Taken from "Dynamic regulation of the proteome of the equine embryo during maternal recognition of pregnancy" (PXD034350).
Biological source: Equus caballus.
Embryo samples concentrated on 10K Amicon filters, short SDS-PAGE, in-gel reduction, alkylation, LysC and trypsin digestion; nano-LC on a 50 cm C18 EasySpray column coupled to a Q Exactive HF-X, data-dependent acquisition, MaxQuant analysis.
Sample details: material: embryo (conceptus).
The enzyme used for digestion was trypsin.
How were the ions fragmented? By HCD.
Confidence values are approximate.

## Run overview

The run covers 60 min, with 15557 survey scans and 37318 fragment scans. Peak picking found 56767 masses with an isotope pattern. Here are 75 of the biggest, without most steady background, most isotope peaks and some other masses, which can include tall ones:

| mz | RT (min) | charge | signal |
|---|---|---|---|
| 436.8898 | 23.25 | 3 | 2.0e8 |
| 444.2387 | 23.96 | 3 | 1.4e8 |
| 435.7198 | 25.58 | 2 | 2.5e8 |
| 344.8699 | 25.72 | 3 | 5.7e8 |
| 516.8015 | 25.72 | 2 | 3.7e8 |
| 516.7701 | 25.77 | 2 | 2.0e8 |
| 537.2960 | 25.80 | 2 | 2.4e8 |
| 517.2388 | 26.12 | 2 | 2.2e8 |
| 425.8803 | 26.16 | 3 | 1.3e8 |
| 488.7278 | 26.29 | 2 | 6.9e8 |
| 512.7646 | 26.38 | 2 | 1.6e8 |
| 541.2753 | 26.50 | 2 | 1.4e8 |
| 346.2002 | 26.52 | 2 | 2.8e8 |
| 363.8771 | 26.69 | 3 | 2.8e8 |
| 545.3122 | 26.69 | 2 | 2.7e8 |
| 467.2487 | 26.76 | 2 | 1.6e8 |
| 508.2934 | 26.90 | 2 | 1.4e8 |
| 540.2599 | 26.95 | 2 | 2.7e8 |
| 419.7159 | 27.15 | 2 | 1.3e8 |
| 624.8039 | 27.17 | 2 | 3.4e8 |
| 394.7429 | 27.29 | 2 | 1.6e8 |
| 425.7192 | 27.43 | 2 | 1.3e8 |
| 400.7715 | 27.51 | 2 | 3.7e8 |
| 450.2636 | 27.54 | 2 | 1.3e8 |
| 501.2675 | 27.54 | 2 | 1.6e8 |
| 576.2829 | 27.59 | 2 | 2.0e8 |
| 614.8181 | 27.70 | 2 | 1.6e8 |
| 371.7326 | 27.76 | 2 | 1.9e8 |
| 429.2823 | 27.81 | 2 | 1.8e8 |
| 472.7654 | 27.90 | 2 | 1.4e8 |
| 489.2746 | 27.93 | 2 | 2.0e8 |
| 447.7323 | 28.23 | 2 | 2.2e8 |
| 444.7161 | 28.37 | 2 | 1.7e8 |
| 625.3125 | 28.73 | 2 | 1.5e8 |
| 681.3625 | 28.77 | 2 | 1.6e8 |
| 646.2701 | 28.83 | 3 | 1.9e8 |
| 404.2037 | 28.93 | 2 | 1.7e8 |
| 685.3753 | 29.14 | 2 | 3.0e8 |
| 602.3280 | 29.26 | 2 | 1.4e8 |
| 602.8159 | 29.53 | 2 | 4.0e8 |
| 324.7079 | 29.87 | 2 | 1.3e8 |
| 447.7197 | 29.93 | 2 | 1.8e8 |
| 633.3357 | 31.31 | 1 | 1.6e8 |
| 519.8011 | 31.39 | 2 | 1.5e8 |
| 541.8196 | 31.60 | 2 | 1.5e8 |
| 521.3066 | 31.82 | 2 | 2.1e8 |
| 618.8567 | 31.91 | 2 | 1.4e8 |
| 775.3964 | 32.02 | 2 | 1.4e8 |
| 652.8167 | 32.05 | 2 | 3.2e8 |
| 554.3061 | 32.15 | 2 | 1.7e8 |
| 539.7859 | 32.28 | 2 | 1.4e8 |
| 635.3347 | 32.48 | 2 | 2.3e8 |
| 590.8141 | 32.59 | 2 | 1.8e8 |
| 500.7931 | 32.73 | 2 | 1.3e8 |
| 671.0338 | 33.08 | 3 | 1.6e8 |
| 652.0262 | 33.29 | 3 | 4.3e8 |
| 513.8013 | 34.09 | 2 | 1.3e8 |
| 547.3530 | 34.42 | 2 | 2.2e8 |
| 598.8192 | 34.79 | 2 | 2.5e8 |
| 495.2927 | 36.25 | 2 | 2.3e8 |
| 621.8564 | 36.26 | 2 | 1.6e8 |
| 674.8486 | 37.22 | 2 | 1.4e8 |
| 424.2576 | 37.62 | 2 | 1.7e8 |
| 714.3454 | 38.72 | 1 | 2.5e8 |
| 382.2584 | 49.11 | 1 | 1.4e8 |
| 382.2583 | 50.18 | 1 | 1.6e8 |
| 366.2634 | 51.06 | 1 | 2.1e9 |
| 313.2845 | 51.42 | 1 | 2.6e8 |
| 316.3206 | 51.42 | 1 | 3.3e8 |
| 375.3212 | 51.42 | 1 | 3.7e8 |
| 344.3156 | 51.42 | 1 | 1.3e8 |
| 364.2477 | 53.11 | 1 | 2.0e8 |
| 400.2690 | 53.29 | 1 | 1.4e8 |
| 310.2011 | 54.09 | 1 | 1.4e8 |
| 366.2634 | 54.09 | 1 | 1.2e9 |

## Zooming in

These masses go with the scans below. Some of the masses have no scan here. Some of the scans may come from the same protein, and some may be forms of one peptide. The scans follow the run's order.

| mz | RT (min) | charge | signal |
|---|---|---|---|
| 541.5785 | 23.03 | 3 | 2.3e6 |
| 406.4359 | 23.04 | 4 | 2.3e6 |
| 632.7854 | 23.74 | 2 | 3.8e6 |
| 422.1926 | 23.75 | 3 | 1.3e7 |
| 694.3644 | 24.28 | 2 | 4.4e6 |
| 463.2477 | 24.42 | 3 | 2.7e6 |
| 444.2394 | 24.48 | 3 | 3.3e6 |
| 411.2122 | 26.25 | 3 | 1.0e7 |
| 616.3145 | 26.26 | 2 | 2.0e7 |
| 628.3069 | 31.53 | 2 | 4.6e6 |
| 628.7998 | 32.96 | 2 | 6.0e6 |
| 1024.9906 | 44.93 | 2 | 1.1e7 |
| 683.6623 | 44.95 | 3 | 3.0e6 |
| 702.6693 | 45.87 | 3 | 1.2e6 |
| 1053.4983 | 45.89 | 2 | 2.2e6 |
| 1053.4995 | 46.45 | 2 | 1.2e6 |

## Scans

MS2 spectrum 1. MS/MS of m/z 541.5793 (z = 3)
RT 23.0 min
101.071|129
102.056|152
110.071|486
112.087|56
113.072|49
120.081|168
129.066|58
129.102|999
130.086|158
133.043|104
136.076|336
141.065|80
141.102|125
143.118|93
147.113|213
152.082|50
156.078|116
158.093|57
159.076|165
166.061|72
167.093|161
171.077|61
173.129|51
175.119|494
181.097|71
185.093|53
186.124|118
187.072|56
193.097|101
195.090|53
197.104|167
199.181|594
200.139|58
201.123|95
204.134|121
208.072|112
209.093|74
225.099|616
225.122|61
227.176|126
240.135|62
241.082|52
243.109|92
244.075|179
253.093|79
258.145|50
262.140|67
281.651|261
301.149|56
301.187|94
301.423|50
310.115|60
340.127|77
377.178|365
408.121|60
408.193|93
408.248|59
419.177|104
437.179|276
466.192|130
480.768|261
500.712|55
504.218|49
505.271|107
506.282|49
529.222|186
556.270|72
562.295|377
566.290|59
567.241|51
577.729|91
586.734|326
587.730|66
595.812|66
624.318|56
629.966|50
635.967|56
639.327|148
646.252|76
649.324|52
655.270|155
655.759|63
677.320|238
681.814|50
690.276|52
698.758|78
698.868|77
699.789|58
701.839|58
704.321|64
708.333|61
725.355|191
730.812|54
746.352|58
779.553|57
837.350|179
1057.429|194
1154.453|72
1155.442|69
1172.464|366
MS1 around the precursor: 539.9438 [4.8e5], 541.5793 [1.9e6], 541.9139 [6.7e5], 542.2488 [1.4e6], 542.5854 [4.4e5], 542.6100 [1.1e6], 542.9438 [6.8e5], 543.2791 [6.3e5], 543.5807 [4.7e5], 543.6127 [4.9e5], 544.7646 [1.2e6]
Candidate: LISHN[Deamidated]GYC[Carbamidomethyl]DGKSDR (high, 99%)
Fragment assignments:
110.071  Imm-H
112.087  Imm-R-NH3
133.043  Imm-C(cam)
136.076  Imm-Y
158.093  y1-NH3
175.119  y1
199.181  a2
227.176  b2
281.651  y5++
301.149  int(DGK)
310.115  int(HN[Deamidated]G)
340.127  int(SHN[Deamidated])
377.178  y3
419.177  y7++
437.179  y11+++
466.192  y12+++
500.712  y8++
505.271  y4
529.222  y9++
562.295  y5
566.290  b5
577.729  y10-H2O++
586.734  y10++
646.252  y11-H2O++
655.270  y11++
677.320  y6
837.350  y7
1057.429  y9
1154.453  y10-H2O
1155.442  y10-NH3
1172.464  y10

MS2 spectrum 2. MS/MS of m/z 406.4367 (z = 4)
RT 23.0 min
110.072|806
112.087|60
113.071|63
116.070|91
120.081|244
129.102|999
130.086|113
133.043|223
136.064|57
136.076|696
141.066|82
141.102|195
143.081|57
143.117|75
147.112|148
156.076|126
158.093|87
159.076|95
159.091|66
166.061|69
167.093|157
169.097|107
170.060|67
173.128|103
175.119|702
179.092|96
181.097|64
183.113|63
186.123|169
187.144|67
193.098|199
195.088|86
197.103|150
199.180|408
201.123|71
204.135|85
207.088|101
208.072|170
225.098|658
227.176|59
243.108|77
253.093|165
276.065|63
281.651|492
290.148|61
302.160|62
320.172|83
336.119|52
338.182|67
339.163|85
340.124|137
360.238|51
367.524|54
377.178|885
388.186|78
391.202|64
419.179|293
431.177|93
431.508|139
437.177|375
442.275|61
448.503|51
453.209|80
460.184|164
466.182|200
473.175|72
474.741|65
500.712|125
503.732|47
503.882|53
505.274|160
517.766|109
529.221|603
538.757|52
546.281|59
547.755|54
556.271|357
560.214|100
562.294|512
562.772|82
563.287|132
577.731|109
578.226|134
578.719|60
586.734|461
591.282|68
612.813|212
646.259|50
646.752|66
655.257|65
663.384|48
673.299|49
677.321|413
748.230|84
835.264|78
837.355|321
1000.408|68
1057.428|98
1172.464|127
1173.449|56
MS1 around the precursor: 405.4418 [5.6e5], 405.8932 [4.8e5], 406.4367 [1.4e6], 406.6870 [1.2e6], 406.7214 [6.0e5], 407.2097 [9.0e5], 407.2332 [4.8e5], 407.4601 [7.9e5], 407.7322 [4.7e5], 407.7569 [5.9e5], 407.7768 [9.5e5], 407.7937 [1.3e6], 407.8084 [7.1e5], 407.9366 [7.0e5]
Same neutral mass as scan 1, at another charge and at about the same time. Recurring here: that scan's y8++, y9, y9++, y10, y10++, y11++, y11+++ and y12+++.
Candidate: LISHN[Deamidated]GYC[Carbamidomethyl]DGKSDR (high, 99%)
Fragment assignments:
110.072  Imm-H
112.087  Imm-R-NH3
133.043  Imm-C(cam)
136.076  Imm-Y
158.093  y1-NH3
169.097  y4+++
173.128  int(IS-CO)
175.119  y1
183.113  int(IS-H2O)
186.123  int(GK)
197.103  int(SH-CO)
199.180  a2
201.123  int(IS)
207.088  int(SH-H2O)
225.098  int(SH)
227.176  b2
253.093  int(HN[Deamidated])
276.065  int(C[Carbamidomethyl]D)
281.651  y5++
290.148  y2
320.172  int(ISH-H2O)
336.119  int(N[Deamidated]GY)
338.182  int(ISH)
339.163  y6++
340.124  int(SHN[Deamidated])
377.178  y3
419.179  y7++
437.177  y11+++
453.209  int(ISHN[Deamidated])
466.182  y12+++
473.175  int(HN[Deamidated]GY)
500.712  y8++
503.882  y13+++
505.274  y4
529.221  y9++
562.294  y5
577.731  y10-H2O++
578.226  y10-NH3++
586.734  y10++
646.259  y11-H2O++
646.752  y11-NH3++
655.257  y11++
677.321  y6
837.355  y7
1000.408  y8
1057.428  y9
1172.464  y10

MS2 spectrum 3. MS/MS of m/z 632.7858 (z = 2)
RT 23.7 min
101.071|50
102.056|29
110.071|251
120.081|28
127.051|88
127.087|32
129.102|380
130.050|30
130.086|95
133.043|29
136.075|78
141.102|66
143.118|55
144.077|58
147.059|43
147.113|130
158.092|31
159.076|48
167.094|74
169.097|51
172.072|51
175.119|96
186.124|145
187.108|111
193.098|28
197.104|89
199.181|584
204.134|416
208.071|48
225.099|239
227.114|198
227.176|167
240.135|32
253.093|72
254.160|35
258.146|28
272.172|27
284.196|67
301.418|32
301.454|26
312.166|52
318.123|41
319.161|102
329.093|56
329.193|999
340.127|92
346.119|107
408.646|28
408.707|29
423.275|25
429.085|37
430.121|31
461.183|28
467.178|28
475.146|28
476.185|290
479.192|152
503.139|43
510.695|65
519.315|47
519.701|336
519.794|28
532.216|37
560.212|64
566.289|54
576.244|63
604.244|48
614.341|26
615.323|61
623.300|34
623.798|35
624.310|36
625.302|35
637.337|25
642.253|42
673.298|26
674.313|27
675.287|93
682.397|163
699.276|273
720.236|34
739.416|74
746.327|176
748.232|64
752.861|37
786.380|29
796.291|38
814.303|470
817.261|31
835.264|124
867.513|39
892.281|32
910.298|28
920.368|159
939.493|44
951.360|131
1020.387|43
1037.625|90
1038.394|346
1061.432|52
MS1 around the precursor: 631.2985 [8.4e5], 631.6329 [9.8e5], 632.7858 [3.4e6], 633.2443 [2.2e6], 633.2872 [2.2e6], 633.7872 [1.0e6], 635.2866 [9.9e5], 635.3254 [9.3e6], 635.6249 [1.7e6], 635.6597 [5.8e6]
Against scan 1, the neutral mass is about 358.16 Da lighter. Shared peaks include that scan's b2 and b5. Shifted by that mass: that scan's y4 to 147.113 (y1 here), y5 to 204.134 (y2 here), y6 to 319.161 (y3 here), y7 to 479.192 (y4 here), y9 to 699.276 (y6 here).
Candidate: LISHN[Deamidated]GYC[Carbamidomethyl]DGK (high, 99%)
Fragment assignments:
110.071  Imm-H
129.102  y1-H2O
130.086  y1-NH3
133.043  Imm-C(cam)
136.075  Imm-Y
147.113  y1
186.124  y2-H2O
187.108  y2-NH3
197.104  int(SH-CO)
199.181  a2
204.134  y2
225.099  int(SH)
227.176  b2
253.093  int(HN[Deamidated])
319.161  y3
340.127  int(SHN[Deamidated])
461.183  y4-H2O
467.178  y8-H2O++
476.185  y8++
479.192  y4
510.695  y9-H2O++
519.701  y9++
566.289  b5
576.244  y10++
642.253  y5
699.276  y6
786.380  b7
796.291  y7-H2O
814.303  y7
951.360  y8
1020.387  y9-H2O
1038.394  y9
1061.432  b9

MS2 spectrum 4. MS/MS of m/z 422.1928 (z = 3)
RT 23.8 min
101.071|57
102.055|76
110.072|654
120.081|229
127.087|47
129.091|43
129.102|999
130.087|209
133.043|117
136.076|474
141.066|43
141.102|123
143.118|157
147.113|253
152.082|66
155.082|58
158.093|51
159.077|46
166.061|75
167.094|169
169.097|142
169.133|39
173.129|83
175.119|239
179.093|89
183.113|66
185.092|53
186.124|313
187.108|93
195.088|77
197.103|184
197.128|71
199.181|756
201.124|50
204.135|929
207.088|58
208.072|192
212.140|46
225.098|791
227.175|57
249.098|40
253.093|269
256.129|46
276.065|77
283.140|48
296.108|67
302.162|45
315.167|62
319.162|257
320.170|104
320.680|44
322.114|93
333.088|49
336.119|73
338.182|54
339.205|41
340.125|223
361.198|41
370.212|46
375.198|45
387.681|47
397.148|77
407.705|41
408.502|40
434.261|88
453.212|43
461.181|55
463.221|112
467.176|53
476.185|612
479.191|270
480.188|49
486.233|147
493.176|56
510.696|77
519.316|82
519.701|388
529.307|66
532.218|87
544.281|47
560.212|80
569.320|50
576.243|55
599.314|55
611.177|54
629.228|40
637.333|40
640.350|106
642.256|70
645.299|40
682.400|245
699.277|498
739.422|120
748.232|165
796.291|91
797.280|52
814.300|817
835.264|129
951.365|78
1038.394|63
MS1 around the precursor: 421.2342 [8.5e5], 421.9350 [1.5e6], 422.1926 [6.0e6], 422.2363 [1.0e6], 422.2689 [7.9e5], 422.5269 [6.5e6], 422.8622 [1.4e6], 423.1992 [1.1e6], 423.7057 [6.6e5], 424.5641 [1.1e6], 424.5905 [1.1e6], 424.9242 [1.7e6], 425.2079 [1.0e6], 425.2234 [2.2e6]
Same neutral mass as scan 3, in a different charge state and at about the same time. Recurring here: that scan's y5, y6, y7, y8, y8++, y9, y9++ and y10++.
Candidate: LISHN[Deamidated]GYC[Carbamidomethyl]DGK (high, 99%)
Fragment assignments:
110.072  Imm-H
129.102  y1-H2O
130.087  y1-NH3
133.043  Imm-C(cam)
136.076  Imm-Y
147.113  y1
173.129  int(IS-CO)
183.113  int(IS-H2O)
186.124  y2-H2O
187.108  y2-NH3
197.103  int(SH-CO)
199.181  a2
201.124  int(IS)
204.135  y2
207.088  int(SH-H2O)
225.098  int(SH)
227.175  b2
253.093  int(HN[Deamidated])
276.065  int(C[Carbamidomethyl]D)
319.162  y3
320.170  int(ISH-H2O)
322.114  int(SHN[Deamidated]-H2O)
333.088  int(C[Carbamidomethyl]DG)
336.119  int(N[Deamidated]GY)
338.182  int(ISH)
340.125  int(SHN[Deamidated])
397.148  int(SHN[Deamidated]G)
453.212  int(ISHN[Deamidated])
461.181  y4-H2O
467.176  y8-H2O++
476.185  y8++
479.191  y4
510.696  y9-H2O++
519.701  y9++
576.243  y10++
642.256  y5
699.277  y6
796.291  y7-H2O
797.280  y7-NH3
814.300  y7
951.365  y8
1038.394  y9

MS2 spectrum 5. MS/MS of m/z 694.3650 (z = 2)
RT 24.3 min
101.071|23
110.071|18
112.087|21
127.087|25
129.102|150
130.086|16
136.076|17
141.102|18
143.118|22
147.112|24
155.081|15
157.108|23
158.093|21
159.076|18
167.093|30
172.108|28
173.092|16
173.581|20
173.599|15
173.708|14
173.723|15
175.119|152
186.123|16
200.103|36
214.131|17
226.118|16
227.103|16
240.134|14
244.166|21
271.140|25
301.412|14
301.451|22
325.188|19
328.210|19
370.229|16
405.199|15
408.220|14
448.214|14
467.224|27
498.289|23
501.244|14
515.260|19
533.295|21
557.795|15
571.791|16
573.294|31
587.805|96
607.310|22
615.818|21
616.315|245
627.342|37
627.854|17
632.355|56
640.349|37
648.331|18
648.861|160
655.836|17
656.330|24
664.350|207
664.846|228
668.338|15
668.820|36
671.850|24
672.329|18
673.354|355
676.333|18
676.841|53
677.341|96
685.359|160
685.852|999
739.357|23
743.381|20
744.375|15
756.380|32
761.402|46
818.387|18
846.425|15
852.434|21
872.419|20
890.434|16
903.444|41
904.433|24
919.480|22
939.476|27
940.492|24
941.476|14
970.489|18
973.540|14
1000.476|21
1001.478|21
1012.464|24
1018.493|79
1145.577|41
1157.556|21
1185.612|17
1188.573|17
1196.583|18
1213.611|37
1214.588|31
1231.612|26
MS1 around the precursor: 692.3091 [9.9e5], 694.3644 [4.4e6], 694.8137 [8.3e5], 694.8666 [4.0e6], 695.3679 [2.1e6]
Candidate: [Carbamidomethyl]-RRQEELC[Carbamidomethyl]LAR (medium, 70%)
Fragment assignments:
101.071  Imm-Q
112.087  Imm-R-NH3
157.108  y1-H2O
158.093  y1-NH3
175.119  y1
214.131  b1
370.229  b2
498.289  b3
501.244  y8-NH3++
571.791  b8++
587.805  y9++
607.310  b9++
627.342  b4
632.355  y5
685.359  parent-H2O++
685.852  parent-NH3++
739.357  b5-NH3
743.381  y6-H2O
744.375  y6-NH3
756.380  b5
761.402  y6
852.434  b6-NH3
872.419  y7-H2O
890.434  y7
1000.476  y8-H2O
1001.478  y8-NH3
1012.464  b7-NH3
1018.493  y8
1157.556  y9-NH3
1185.612  a9
1196.583  b9-NH3
1213.611  b9

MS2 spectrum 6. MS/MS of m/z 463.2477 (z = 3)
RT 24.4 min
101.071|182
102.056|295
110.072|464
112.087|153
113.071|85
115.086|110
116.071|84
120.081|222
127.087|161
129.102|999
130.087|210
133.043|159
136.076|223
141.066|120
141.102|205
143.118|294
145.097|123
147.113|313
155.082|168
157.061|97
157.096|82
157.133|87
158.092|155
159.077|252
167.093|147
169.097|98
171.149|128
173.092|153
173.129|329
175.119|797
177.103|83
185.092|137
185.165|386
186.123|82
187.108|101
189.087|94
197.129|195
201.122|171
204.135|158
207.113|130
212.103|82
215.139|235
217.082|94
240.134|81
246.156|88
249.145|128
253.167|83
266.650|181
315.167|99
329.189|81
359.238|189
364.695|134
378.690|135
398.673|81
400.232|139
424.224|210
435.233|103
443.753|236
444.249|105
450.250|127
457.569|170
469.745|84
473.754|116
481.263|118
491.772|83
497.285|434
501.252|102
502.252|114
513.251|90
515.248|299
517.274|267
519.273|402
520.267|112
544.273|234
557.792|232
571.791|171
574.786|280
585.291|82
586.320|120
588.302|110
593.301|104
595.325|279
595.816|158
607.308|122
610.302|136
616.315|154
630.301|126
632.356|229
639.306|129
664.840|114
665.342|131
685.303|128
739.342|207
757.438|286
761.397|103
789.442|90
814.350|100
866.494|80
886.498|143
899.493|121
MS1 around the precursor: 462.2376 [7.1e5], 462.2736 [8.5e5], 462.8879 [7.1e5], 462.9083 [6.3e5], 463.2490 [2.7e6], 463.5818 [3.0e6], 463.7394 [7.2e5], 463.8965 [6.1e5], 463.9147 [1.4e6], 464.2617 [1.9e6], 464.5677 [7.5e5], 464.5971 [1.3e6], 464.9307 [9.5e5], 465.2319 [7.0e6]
Candidate: [Carbamidomethyl]-RRQEELC[Carbamidomethyl]LAR (low, 55%); alternatively RRQE[Carbamidomethyl]ELC[Carbamidomethyl]LAR (very low, 5%)
The site of the modification is ambiguous.
Fragment assignments for the leading candidate:
101.071  Imm-Q
102.056  Imm-E
112.087  Imm-R-NH3
133.043  Imm-C(cam)
158.092  y1-NH3
175.119  y1
246.156  y2
359.238  y3
378.690  b5++
435.233  b6++
457.569  parent-NH3+++
481.263  b3-NH3
515.248  b7++
519.273  y4
571.791  b8++
607.308  b9++
610.302  b4-NH3
632.356  y5
739.342  b5-NH3
761.397  y6

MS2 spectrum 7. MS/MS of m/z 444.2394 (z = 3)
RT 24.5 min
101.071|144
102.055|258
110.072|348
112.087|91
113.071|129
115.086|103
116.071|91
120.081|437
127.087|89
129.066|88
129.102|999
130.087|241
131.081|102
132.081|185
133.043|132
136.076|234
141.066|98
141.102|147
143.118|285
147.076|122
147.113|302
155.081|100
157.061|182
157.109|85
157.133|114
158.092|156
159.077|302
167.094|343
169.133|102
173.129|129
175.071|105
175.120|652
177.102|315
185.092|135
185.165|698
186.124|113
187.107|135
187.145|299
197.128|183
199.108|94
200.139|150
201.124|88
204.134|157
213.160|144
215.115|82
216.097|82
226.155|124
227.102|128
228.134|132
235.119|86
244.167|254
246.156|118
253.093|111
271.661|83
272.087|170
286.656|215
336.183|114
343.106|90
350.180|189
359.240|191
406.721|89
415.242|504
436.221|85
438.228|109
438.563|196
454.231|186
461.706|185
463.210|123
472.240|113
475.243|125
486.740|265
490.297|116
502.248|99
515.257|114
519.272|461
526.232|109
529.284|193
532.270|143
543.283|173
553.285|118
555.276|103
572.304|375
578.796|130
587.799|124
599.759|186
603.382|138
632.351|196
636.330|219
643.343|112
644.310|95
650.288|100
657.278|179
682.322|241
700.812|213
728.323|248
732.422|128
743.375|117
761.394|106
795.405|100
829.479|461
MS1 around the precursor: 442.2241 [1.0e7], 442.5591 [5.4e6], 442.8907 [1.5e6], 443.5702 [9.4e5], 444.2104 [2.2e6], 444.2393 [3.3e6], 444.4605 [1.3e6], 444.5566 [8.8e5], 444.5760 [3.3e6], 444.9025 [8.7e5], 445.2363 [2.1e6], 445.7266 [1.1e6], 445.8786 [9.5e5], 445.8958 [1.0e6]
Candidate: RRQEELC[Carbamidomethyl]LAR (high, 99%)
Fragment assignments:
101.071  Imm-Q
102.055  Imm-E
112.087  Imm-R-NH3
133.043  Imm-C(cam)
157.109  b2++
158.092  y1-NH3
175.120  y1
246.156  y2
350.180  b5++
359.240  y3
406.721  b6++
438.228  parent-H2O+++
438.563  parent-NH3+++
486.740  b7++
502.248  y4-NH3
519.272  y4
543.283  b8++
553.285  b4-NH3
578.796  b9++
587.799  y9++
632.351  y5
682.322  b5-NH3
743.375  y6-H2O
761.394  y6
795.405  b6-NH3

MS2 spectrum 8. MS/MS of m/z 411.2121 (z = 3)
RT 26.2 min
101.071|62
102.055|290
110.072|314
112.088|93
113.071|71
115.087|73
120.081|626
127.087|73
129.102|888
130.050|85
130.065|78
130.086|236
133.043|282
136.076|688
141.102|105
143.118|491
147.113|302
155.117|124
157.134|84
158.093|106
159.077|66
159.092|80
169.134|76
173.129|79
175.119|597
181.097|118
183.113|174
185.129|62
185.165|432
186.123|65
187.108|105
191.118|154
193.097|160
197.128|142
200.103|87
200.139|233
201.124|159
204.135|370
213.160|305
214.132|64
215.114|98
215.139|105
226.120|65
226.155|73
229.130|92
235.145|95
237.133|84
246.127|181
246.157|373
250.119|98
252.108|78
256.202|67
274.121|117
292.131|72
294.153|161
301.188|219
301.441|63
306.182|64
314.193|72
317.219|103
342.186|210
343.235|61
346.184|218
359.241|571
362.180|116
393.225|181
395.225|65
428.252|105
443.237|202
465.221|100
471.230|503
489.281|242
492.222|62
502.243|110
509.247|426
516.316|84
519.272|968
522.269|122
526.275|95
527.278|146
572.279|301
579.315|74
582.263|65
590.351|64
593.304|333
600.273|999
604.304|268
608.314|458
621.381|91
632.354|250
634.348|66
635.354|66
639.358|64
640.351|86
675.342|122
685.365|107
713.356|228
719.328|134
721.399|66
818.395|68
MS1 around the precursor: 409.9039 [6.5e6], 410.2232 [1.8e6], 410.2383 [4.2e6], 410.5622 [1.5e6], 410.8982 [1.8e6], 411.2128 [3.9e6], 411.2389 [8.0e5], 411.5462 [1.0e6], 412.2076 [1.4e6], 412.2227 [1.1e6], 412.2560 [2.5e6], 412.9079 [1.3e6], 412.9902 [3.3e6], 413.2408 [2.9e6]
Relative to scan 7, this peptide measures about 99.08 Da lighter. Recurring here: scan 7's y1, y2, y3, y4 and y5.
Candidate: [Carbamidomethyl]-RQEELC[Carbamidomethyl]LAR (medium, 80%)
Fragment assignments:
101.071  Imm-Q
102.055  Imm-E
112.088  Imm-R-NH3
133.043  Imm-C(cam)
158.093  y1-NH3
175.119  y1
214.132  b1
229.130  y2-NH3
246.157  y2
292.131  b4-NH3++
314.193  a2
342.186  b2
359.241  y3
443.237  a3
471.230  b3
502.243  y4-NH3
519.272  y4
572.279  a4
582.263  b4-H2O
600.273  b4
632.354  y5
685.365  a5
713.356  b5

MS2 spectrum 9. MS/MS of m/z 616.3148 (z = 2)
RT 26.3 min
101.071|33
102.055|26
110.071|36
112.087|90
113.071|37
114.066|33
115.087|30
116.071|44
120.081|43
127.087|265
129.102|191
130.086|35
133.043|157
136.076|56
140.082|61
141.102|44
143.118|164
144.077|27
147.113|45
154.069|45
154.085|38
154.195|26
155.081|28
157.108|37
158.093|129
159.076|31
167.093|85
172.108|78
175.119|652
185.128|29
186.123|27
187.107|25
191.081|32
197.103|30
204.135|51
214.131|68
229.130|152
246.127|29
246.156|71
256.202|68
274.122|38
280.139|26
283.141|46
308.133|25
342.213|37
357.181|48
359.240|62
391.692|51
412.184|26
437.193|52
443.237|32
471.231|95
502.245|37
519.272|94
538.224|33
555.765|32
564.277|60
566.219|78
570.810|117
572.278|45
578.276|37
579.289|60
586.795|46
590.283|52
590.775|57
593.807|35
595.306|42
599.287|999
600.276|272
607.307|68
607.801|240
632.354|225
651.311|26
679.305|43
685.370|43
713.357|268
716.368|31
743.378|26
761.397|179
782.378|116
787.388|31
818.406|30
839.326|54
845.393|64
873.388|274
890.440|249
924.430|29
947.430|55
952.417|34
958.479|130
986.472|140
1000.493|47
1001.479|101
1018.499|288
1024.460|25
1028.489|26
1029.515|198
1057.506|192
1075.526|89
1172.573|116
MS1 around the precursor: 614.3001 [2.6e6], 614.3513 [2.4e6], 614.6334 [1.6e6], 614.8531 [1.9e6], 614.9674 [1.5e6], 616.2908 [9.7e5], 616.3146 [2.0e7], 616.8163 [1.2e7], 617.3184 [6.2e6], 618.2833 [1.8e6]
Against scan 7, this peptide measures about 99.08 Da lighter. Recurring here: that scan's y1, y2, y3, y4, y5 and y6. Moved by the same mass, divided by the ion's charge: that scan's b6++ to 357.181 (b5++ here), b7++ to 437.193 (b6++ here).
Candidate: [Carbamidomethyl]-RQEELC[Carbamidomethyl]LAR (fairly high, 85%)
Fragment assignments:
101.071  Imm-Q
102.055  Imm-E
112.087  Imm-R-NH3
133.043  Imm-C(cam)
157.108  y1-H2O
158.093  y1-NH3
175.119  y1
185.128  int(LA)
214.131  b1
229.130  y2-NH3
246.127  int(LC[Carbamidomethyl]-CO)
246.156  y2
274.122  int(LC[Carbamidomethyl])
342.213  y3-NH3
357.181  b5++
359.240  y3
437.193  b6++
443.237  a3
471.231  b3
502.245  y4-NH3
519.272  y4
572.278  a4
600.276  b4
607.307  parent-H2O++
607.801  parent-NH3++
632.354  y5
713.357  b5
761.397  y6
845.393  a6
873.388  b6
890.440  y7
958.479  a7
986.472  b7
1000.493  y8-H2O
1001.479  y8-NH3
1018.499  y8
1029.515  a8
1057.506  b8

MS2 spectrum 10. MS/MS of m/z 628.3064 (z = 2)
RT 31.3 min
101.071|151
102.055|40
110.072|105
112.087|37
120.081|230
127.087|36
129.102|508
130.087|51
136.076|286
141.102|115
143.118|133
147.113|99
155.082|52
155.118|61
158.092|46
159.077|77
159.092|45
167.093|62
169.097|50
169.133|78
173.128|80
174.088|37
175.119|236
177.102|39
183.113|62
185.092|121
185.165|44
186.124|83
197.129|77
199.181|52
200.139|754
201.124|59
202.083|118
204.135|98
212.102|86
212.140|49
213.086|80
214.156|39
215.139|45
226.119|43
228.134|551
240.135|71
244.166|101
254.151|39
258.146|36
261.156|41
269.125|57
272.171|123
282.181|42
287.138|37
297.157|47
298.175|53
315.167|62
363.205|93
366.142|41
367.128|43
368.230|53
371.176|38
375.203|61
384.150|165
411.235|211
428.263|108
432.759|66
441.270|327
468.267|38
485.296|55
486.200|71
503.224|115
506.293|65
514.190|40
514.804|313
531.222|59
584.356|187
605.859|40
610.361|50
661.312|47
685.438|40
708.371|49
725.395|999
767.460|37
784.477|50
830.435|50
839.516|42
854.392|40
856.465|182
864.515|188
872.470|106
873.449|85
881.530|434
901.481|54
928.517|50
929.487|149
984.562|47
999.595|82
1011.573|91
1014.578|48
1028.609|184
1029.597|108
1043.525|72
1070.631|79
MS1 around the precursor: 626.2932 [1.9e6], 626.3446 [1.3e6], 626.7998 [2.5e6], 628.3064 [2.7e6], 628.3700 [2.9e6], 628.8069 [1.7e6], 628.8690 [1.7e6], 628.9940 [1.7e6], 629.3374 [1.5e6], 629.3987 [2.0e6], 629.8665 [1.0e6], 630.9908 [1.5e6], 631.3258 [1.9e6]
Candidate: DPNGFPPEVQR (high, 99%)
Fragment assignments:
101.071  Imm-Q
102.055  Imm-E
112.087  Imm-R-NH3
120.081  Imm-F
158.092  y1-NH3
175.119  y1
185.092  a2
213.086  b2
269.125  int(PNG)
363.205  y6++
366.142  b4-H2O
367.128  b4-NH3
384.150  b4
503.224  a5
514.190  b5-NH3
531.222  b5
708.371  y6-NH3
725.395  y6
872.470  y7
929.487  y8
1043.525  y9

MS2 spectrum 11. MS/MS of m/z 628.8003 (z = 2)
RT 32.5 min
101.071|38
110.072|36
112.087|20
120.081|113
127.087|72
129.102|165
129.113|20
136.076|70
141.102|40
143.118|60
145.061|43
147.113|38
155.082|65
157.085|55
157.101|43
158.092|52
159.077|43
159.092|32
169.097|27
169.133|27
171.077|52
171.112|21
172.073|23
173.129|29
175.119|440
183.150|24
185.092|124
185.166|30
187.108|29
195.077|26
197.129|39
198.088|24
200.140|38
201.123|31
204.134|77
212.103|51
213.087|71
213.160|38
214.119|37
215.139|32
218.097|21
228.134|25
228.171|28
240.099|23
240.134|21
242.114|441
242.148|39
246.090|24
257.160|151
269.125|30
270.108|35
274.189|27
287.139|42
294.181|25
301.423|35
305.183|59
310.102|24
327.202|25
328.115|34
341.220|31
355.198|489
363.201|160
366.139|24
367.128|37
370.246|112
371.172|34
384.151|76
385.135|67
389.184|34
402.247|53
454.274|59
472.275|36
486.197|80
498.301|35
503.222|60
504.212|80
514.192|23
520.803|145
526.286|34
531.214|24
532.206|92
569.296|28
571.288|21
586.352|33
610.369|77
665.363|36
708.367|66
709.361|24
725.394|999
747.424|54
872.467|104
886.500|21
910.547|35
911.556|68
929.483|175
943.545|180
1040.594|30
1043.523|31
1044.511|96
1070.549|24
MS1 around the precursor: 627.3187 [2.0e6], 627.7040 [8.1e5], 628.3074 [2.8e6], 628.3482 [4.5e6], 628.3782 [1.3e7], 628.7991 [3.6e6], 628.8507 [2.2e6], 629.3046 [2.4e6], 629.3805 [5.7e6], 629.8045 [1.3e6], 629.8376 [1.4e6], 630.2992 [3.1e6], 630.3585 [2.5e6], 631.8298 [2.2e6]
Compared with scan 10, the neutral mass is about 0.99 Da heavier. The peaks in common include scan 10's b2, y1, y6, y6++, y7 and y8. Shifted by that mass: that scan's b4 to 385.135, b5 to 532.206, y9 to 1044.511.
Candidate: DPN[Deamidated]GFPPEVQR (high, 98%)
Fragment assignments:
101.071  Imm-Q
112.087  Imm-R-NH3
120.081  Imm-F
129.113  Imm-R
158.092  y1-NH3
175.119  y1
185.092  a2
195.077  b2-H2O
213.087  b2
270.108  int(PN[Deamidated]G)
310.102  b3-H2O
328.115  b3
363.201  y6++
367.128  b4-H2O
385.135  b4
402.247  y3
504.212  a5
514.192  b5-H2O
532.206  b5
571.288  y10++
708.367  y6-NH3
725.394  y6
872.467  y7
929.483  y8
1044.511  y9

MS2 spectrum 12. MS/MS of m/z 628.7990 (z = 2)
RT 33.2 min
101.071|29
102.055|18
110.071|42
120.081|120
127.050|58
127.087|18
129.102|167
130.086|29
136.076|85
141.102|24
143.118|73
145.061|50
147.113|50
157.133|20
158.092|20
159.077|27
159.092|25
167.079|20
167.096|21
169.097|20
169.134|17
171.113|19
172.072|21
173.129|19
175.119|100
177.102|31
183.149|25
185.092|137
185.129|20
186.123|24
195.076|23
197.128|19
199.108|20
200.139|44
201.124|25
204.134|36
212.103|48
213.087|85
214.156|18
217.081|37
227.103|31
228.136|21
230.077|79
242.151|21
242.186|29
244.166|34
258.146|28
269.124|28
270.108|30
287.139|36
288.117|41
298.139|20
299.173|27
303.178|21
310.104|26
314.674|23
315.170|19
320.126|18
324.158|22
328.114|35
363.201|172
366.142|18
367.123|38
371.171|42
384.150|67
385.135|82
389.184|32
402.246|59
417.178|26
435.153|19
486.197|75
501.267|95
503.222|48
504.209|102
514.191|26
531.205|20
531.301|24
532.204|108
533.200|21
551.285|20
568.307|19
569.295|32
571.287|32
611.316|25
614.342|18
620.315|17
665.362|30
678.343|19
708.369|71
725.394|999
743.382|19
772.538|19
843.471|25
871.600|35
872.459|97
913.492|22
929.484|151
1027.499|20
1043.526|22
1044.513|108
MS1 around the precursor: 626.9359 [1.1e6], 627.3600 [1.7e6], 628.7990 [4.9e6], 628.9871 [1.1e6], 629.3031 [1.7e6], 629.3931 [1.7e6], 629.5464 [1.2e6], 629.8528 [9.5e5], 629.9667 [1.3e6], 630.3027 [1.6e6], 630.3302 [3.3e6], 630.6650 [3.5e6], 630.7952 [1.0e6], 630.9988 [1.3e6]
The same precursor as scan 11. Recurring here: scan 11's y1, y3, y6, y6++, y7, y8, y9 and y10++.
Candidate: DPN[Deamidated]GFPPEVQR (high, 99%)
Fragment assignments:
101.071  Imm-Q
102.055  Imm-E
120.081  Imm-F
158.092  y1-NH3
175.119  y1
185.092  a2
195.076  b2-H2O
199.108  int(PE-CO)
200.139  int(VQ-CO)
213.087  b2
227.103  int(PE)
228.136  int(VQ)
270.108  int(PN[Deamidated]G)
303.178  y2
310.104  b3-H2O
314.674  y5++
320.126  int(N[Deamidated]GF)
324.158  int(PPE)
328.114  b3
363.201  y6++
367.123  b4-H2O
385.135  b4
402.246  y3
417.178  int(PN[Deamidated]GF)
504.209  a5
514.191  b5-H2O
532.204  b5
551.285  int(PPEVQ)
571.287  y10++
611.316  y5-NH3
708.369  y6-NH3
725.394  y6
872.459  y7
929.484  y8
1044.513  y9

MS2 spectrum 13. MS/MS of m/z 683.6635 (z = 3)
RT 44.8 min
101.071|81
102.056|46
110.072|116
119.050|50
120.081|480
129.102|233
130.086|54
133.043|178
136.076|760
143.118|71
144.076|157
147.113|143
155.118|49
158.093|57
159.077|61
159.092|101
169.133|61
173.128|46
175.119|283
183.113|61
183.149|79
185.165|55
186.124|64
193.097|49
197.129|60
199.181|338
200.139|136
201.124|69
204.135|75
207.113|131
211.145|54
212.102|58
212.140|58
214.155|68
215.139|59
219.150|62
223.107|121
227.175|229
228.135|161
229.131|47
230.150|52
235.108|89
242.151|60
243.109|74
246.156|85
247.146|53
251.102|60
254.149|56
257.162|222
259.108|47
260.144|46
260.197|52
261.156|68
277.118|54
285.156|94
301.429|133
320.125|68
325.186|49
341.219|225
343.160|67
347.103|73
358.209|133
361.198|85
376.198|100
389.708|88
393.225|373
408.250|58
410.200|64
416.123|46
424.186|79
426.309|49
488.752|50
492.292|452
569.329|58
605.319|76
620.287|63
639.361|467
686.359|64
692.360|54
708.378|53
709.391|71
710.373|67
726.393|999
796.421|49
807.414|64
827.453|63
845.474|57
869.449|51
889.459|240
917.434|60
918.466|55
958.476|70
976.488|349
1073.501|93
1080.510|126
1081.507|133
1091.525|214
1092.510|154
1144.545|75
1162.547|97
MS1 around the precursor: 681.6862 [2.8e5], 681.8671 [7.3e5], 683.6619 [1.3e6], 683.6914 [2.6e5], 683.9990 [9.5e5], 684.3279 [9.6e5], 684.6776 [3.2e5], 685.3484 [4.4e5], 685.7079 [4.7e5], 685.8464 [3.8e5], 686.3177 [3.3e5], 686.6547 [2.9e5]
Candidate: LLNLDGTC[Carbamidomethyl]ADSYSFVFAR (high, 99%)
Fragment assignments:
120.081  Imm-F
133.043  Imm-C(cam)
136.076  Imm-Y
158.093  y1-NH3
159.077  int(GT)
175.119  y1
199.181  a2
200.139  int(LN-CO)
207.113  int(SF-CO)
219.150  int(FV-CO)
223.107  int(SY-CO)
227.175  b2
228.135  int(LN)
229.131  y2-NH3
235.108  int(SF)
246.156  y2
247.146  int(FV)
251.102  int(SY)
341.219  b3
343.160  int(NLD)
347.103  int(C[Carbamidomethyl]AD)
376.198  y3-NH3
393.225  y3
488.752  y8++
492.292  y4
569.329  b5
639.361  y5
708.378  y6-H2O
709.391  b7-H2O
710.373  b7-NH3
726.393  y6
889.459  y7
976.488  y8
1073.501  b10
1091.525  y9
1144.545  y10-H2O
1162.547  y10

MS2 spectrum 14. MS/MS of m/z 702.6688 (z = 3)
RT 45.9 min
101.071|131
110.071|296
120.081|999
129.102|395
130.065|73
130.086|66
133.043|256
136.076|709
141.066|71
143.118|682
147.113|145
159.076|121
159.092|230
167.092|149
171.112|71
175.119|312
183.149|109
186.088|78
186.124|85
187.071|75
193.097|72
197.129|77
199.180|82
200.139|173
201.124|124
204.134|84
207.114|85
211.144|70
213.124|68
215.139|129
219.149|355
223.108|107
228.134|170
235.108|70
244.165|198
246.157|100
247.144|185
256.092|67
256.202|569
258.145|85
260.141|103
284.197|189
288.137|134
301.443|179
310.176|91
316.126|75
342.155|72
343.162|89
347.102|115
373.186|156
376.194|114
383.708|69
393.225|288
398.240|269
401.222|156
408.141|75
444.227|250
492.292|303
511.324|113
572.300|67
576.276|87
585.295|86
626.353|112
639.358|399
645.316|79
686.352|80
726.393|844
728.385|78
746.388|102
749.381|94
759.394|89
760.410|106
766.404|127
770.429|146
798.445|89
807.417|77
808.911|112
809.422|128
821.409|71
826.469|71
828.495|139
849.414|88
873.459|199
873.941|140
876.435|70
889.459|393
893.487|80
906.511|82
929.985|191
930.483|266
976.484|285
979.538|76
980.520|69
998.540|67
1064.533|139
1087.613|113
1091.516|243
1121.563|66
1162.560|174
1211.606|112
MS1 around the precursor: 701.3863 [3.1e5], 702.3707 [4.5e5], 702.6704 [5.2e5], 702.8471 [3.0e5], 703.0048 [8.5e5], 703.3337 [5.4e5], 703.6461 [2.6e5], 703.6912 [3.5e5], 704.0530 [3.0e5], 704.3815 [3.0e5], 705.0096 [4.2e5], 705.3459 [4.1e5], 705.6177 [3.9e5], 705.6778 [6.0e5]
Relative to scan 13, the neutral mass is about 57.02 Da heavier. The peaks in common include that scan's y3, y4, y5, y6, y7, y8, y9 and y10. Shifted by that mass: scan 13's b2 to 284.197, b3 to 398.240, b5 to 626.353.
Candidate: [Carbamidomethyl]-LLNLDGTC[Carbamidomethyl]ADSYSFVFAR (fairly high, 85%)
Fragment assignments:
120.081  Imm-F
133.043  Imm-C(cam)
136.076  Imm-Y
141.066  int(GT-H2O)
143.118  a1
159.076  int(GT)
171.112  b1
175.119  y1
187.071  int(AD)
200.139  int(LN-CO)
207.114  int(SF-CO)
219.149  int(FV-CO)
228.134  int(LN)
235.108  int(SF)
246.157  y2
247.144  int(FV)
256.202  a2
284.197  b2
343.162  int(NLD)
347.102  int(C[Carbamidomethyl]AD)
376.194  y3-NH3
393.225  y3
398.240  b3
492.292  y4
511.324  b4
626.353  b5
639.358  y5
726.393  y6
766.404  b7-H2O
889.459  y7
976.484  y8
1091.516  y9
1162.560  y10

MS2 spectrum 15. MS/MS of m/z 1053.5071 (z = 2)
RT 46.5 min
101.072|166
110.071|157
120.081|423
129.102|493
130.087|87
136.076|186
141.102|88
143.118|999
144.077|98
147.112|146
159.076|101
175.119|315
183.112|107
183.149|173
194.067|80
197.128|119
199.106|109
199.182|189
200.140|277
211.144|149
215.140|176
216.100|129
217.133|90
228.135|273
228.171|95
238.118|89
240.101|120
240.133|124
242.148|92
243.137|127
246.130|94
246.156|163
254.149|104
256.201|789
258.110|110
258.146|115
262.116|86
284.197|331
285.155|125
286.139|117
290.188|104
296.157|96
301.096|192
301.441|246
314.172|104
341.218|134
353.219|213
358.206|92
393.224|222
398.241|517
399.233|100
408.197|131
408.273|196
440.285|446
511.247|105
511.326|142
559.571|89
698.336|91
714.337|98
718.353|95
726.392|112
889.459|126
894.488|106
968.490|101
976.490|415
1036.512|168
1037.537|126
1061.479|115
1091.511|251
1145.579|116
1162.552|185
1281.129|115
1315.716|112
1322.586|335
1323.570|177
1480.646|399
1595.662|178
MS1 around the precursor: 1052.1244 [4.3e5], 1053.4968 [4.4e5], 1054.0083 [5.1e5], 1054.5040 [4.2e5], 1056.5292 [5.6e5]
Same neutral mass as scan 14, in a different charge state. Recurring here: that scan's y1, y2, y3, y6, y7, y8, y9 and y10.
Candidate: [Carbamidomethyl]-LLNLDGTC[Carbamidomethyl]ADSYSFVFAR (medium, 70%)
Fragment assignments:
120.081  Imm-F
136.076  Imm-Y
143.118  a1
159.076  int(GT)
175.119  y1
200.140  int(LN-CO)
228.135  int(LN)
246.156  y2
256.201  a2
284.197  b2
286.139  int(LDG)
341.218  int(LNL)
393.224  y3
398.241  b3
511.326  b4
726.392  y6
889.459  y7
976.490  y8
1091.511  y9
1162.552  y10
1322.586  y11
1480.646  y13
1595.662  y14

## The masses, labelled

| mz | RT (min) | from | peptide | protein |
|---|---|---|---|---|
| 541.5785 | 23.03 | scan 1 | LISHN[Deamidated]GYC[Carbamidomethyl]DGKSDR | RBP4 |
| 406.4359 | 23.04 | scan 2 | LISHN[Deamidated]GYC[Carbamidomethyl]DGKSDR | RBP4 |
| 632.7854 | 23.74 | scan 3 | LISHN[Deamidated]GYC[Carbamidomethyl]DGK | RBP4 |
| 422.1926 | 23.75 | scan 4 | LISHN[Deamidated]GYC[Carbamidomethyl]DGK | RBP4 |
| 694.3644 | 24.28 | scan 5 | [Carbamidomethyl]-RRQEELC[Carbamidomethyl]LAR (uncertain) | RBP4, if the peptide is right |
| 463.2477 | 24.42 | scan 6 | [Carbamidomethyl]-RRQEELC[Carbamidomethyl]LAR (uncertain) | RBP4, if the peptide is right |
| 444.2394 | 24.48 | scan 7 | RRQEELC[Carbamidomethyl]LAR | RBP4 |
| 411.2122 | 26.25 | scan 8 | [Carbamidomethyl]-RQEELC[Carbamidomethyl]LAR (uncertain) | RBP4, if the peptide is right |
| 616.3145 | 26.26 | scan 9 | [Carbamidomethyl]-RQEELC[Carbamidomethyl]LAR | RBP4 |
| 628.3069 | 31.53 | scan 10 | DPNGFPPEVQR | RBP4 |
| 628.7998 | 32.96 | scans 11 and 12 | DPN[Deamidated]GFPPEVQR | RBP4 |
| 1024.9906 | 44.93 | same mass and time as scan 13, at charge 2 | LLNLDGTC[Carbamidomethyl]ADSYSFVFAR | RBP4 |
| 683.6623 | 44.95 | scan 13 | LLNLDGTC[Carbamidomethyl]ADSYSFVFAR | RBP4 |
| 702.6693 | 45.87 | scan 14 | [Carbamidomethyl]-LLNLDGTC[Carbamidomethyl]ADSYSFVFAR | RBP4 |
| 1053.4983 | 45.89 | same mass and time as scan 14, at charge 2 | [Carbamidomethyl]-LLNLDGTC[Carbamidomethyl]ADSYSFVFAR | RBP4 |
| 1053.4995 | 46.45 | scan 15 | [Carbamidomethyl]-LLNLDGTC[Carbamidomethyl]ADSYSFVFAR (uncertain) | RBP4, if the peptide is right |

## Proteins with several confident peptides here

- Scans 1, 2, 3, 4, 7, 9, 10, 11, 12, 13 and 14: 6 peptides of Retinol-binding protein 4 (RBP4, Q28369). These scans cover residues 140-168, 172-181 and 185-198 of its 201 residues. Scans 5, 6, 8 and 15 may belong here too.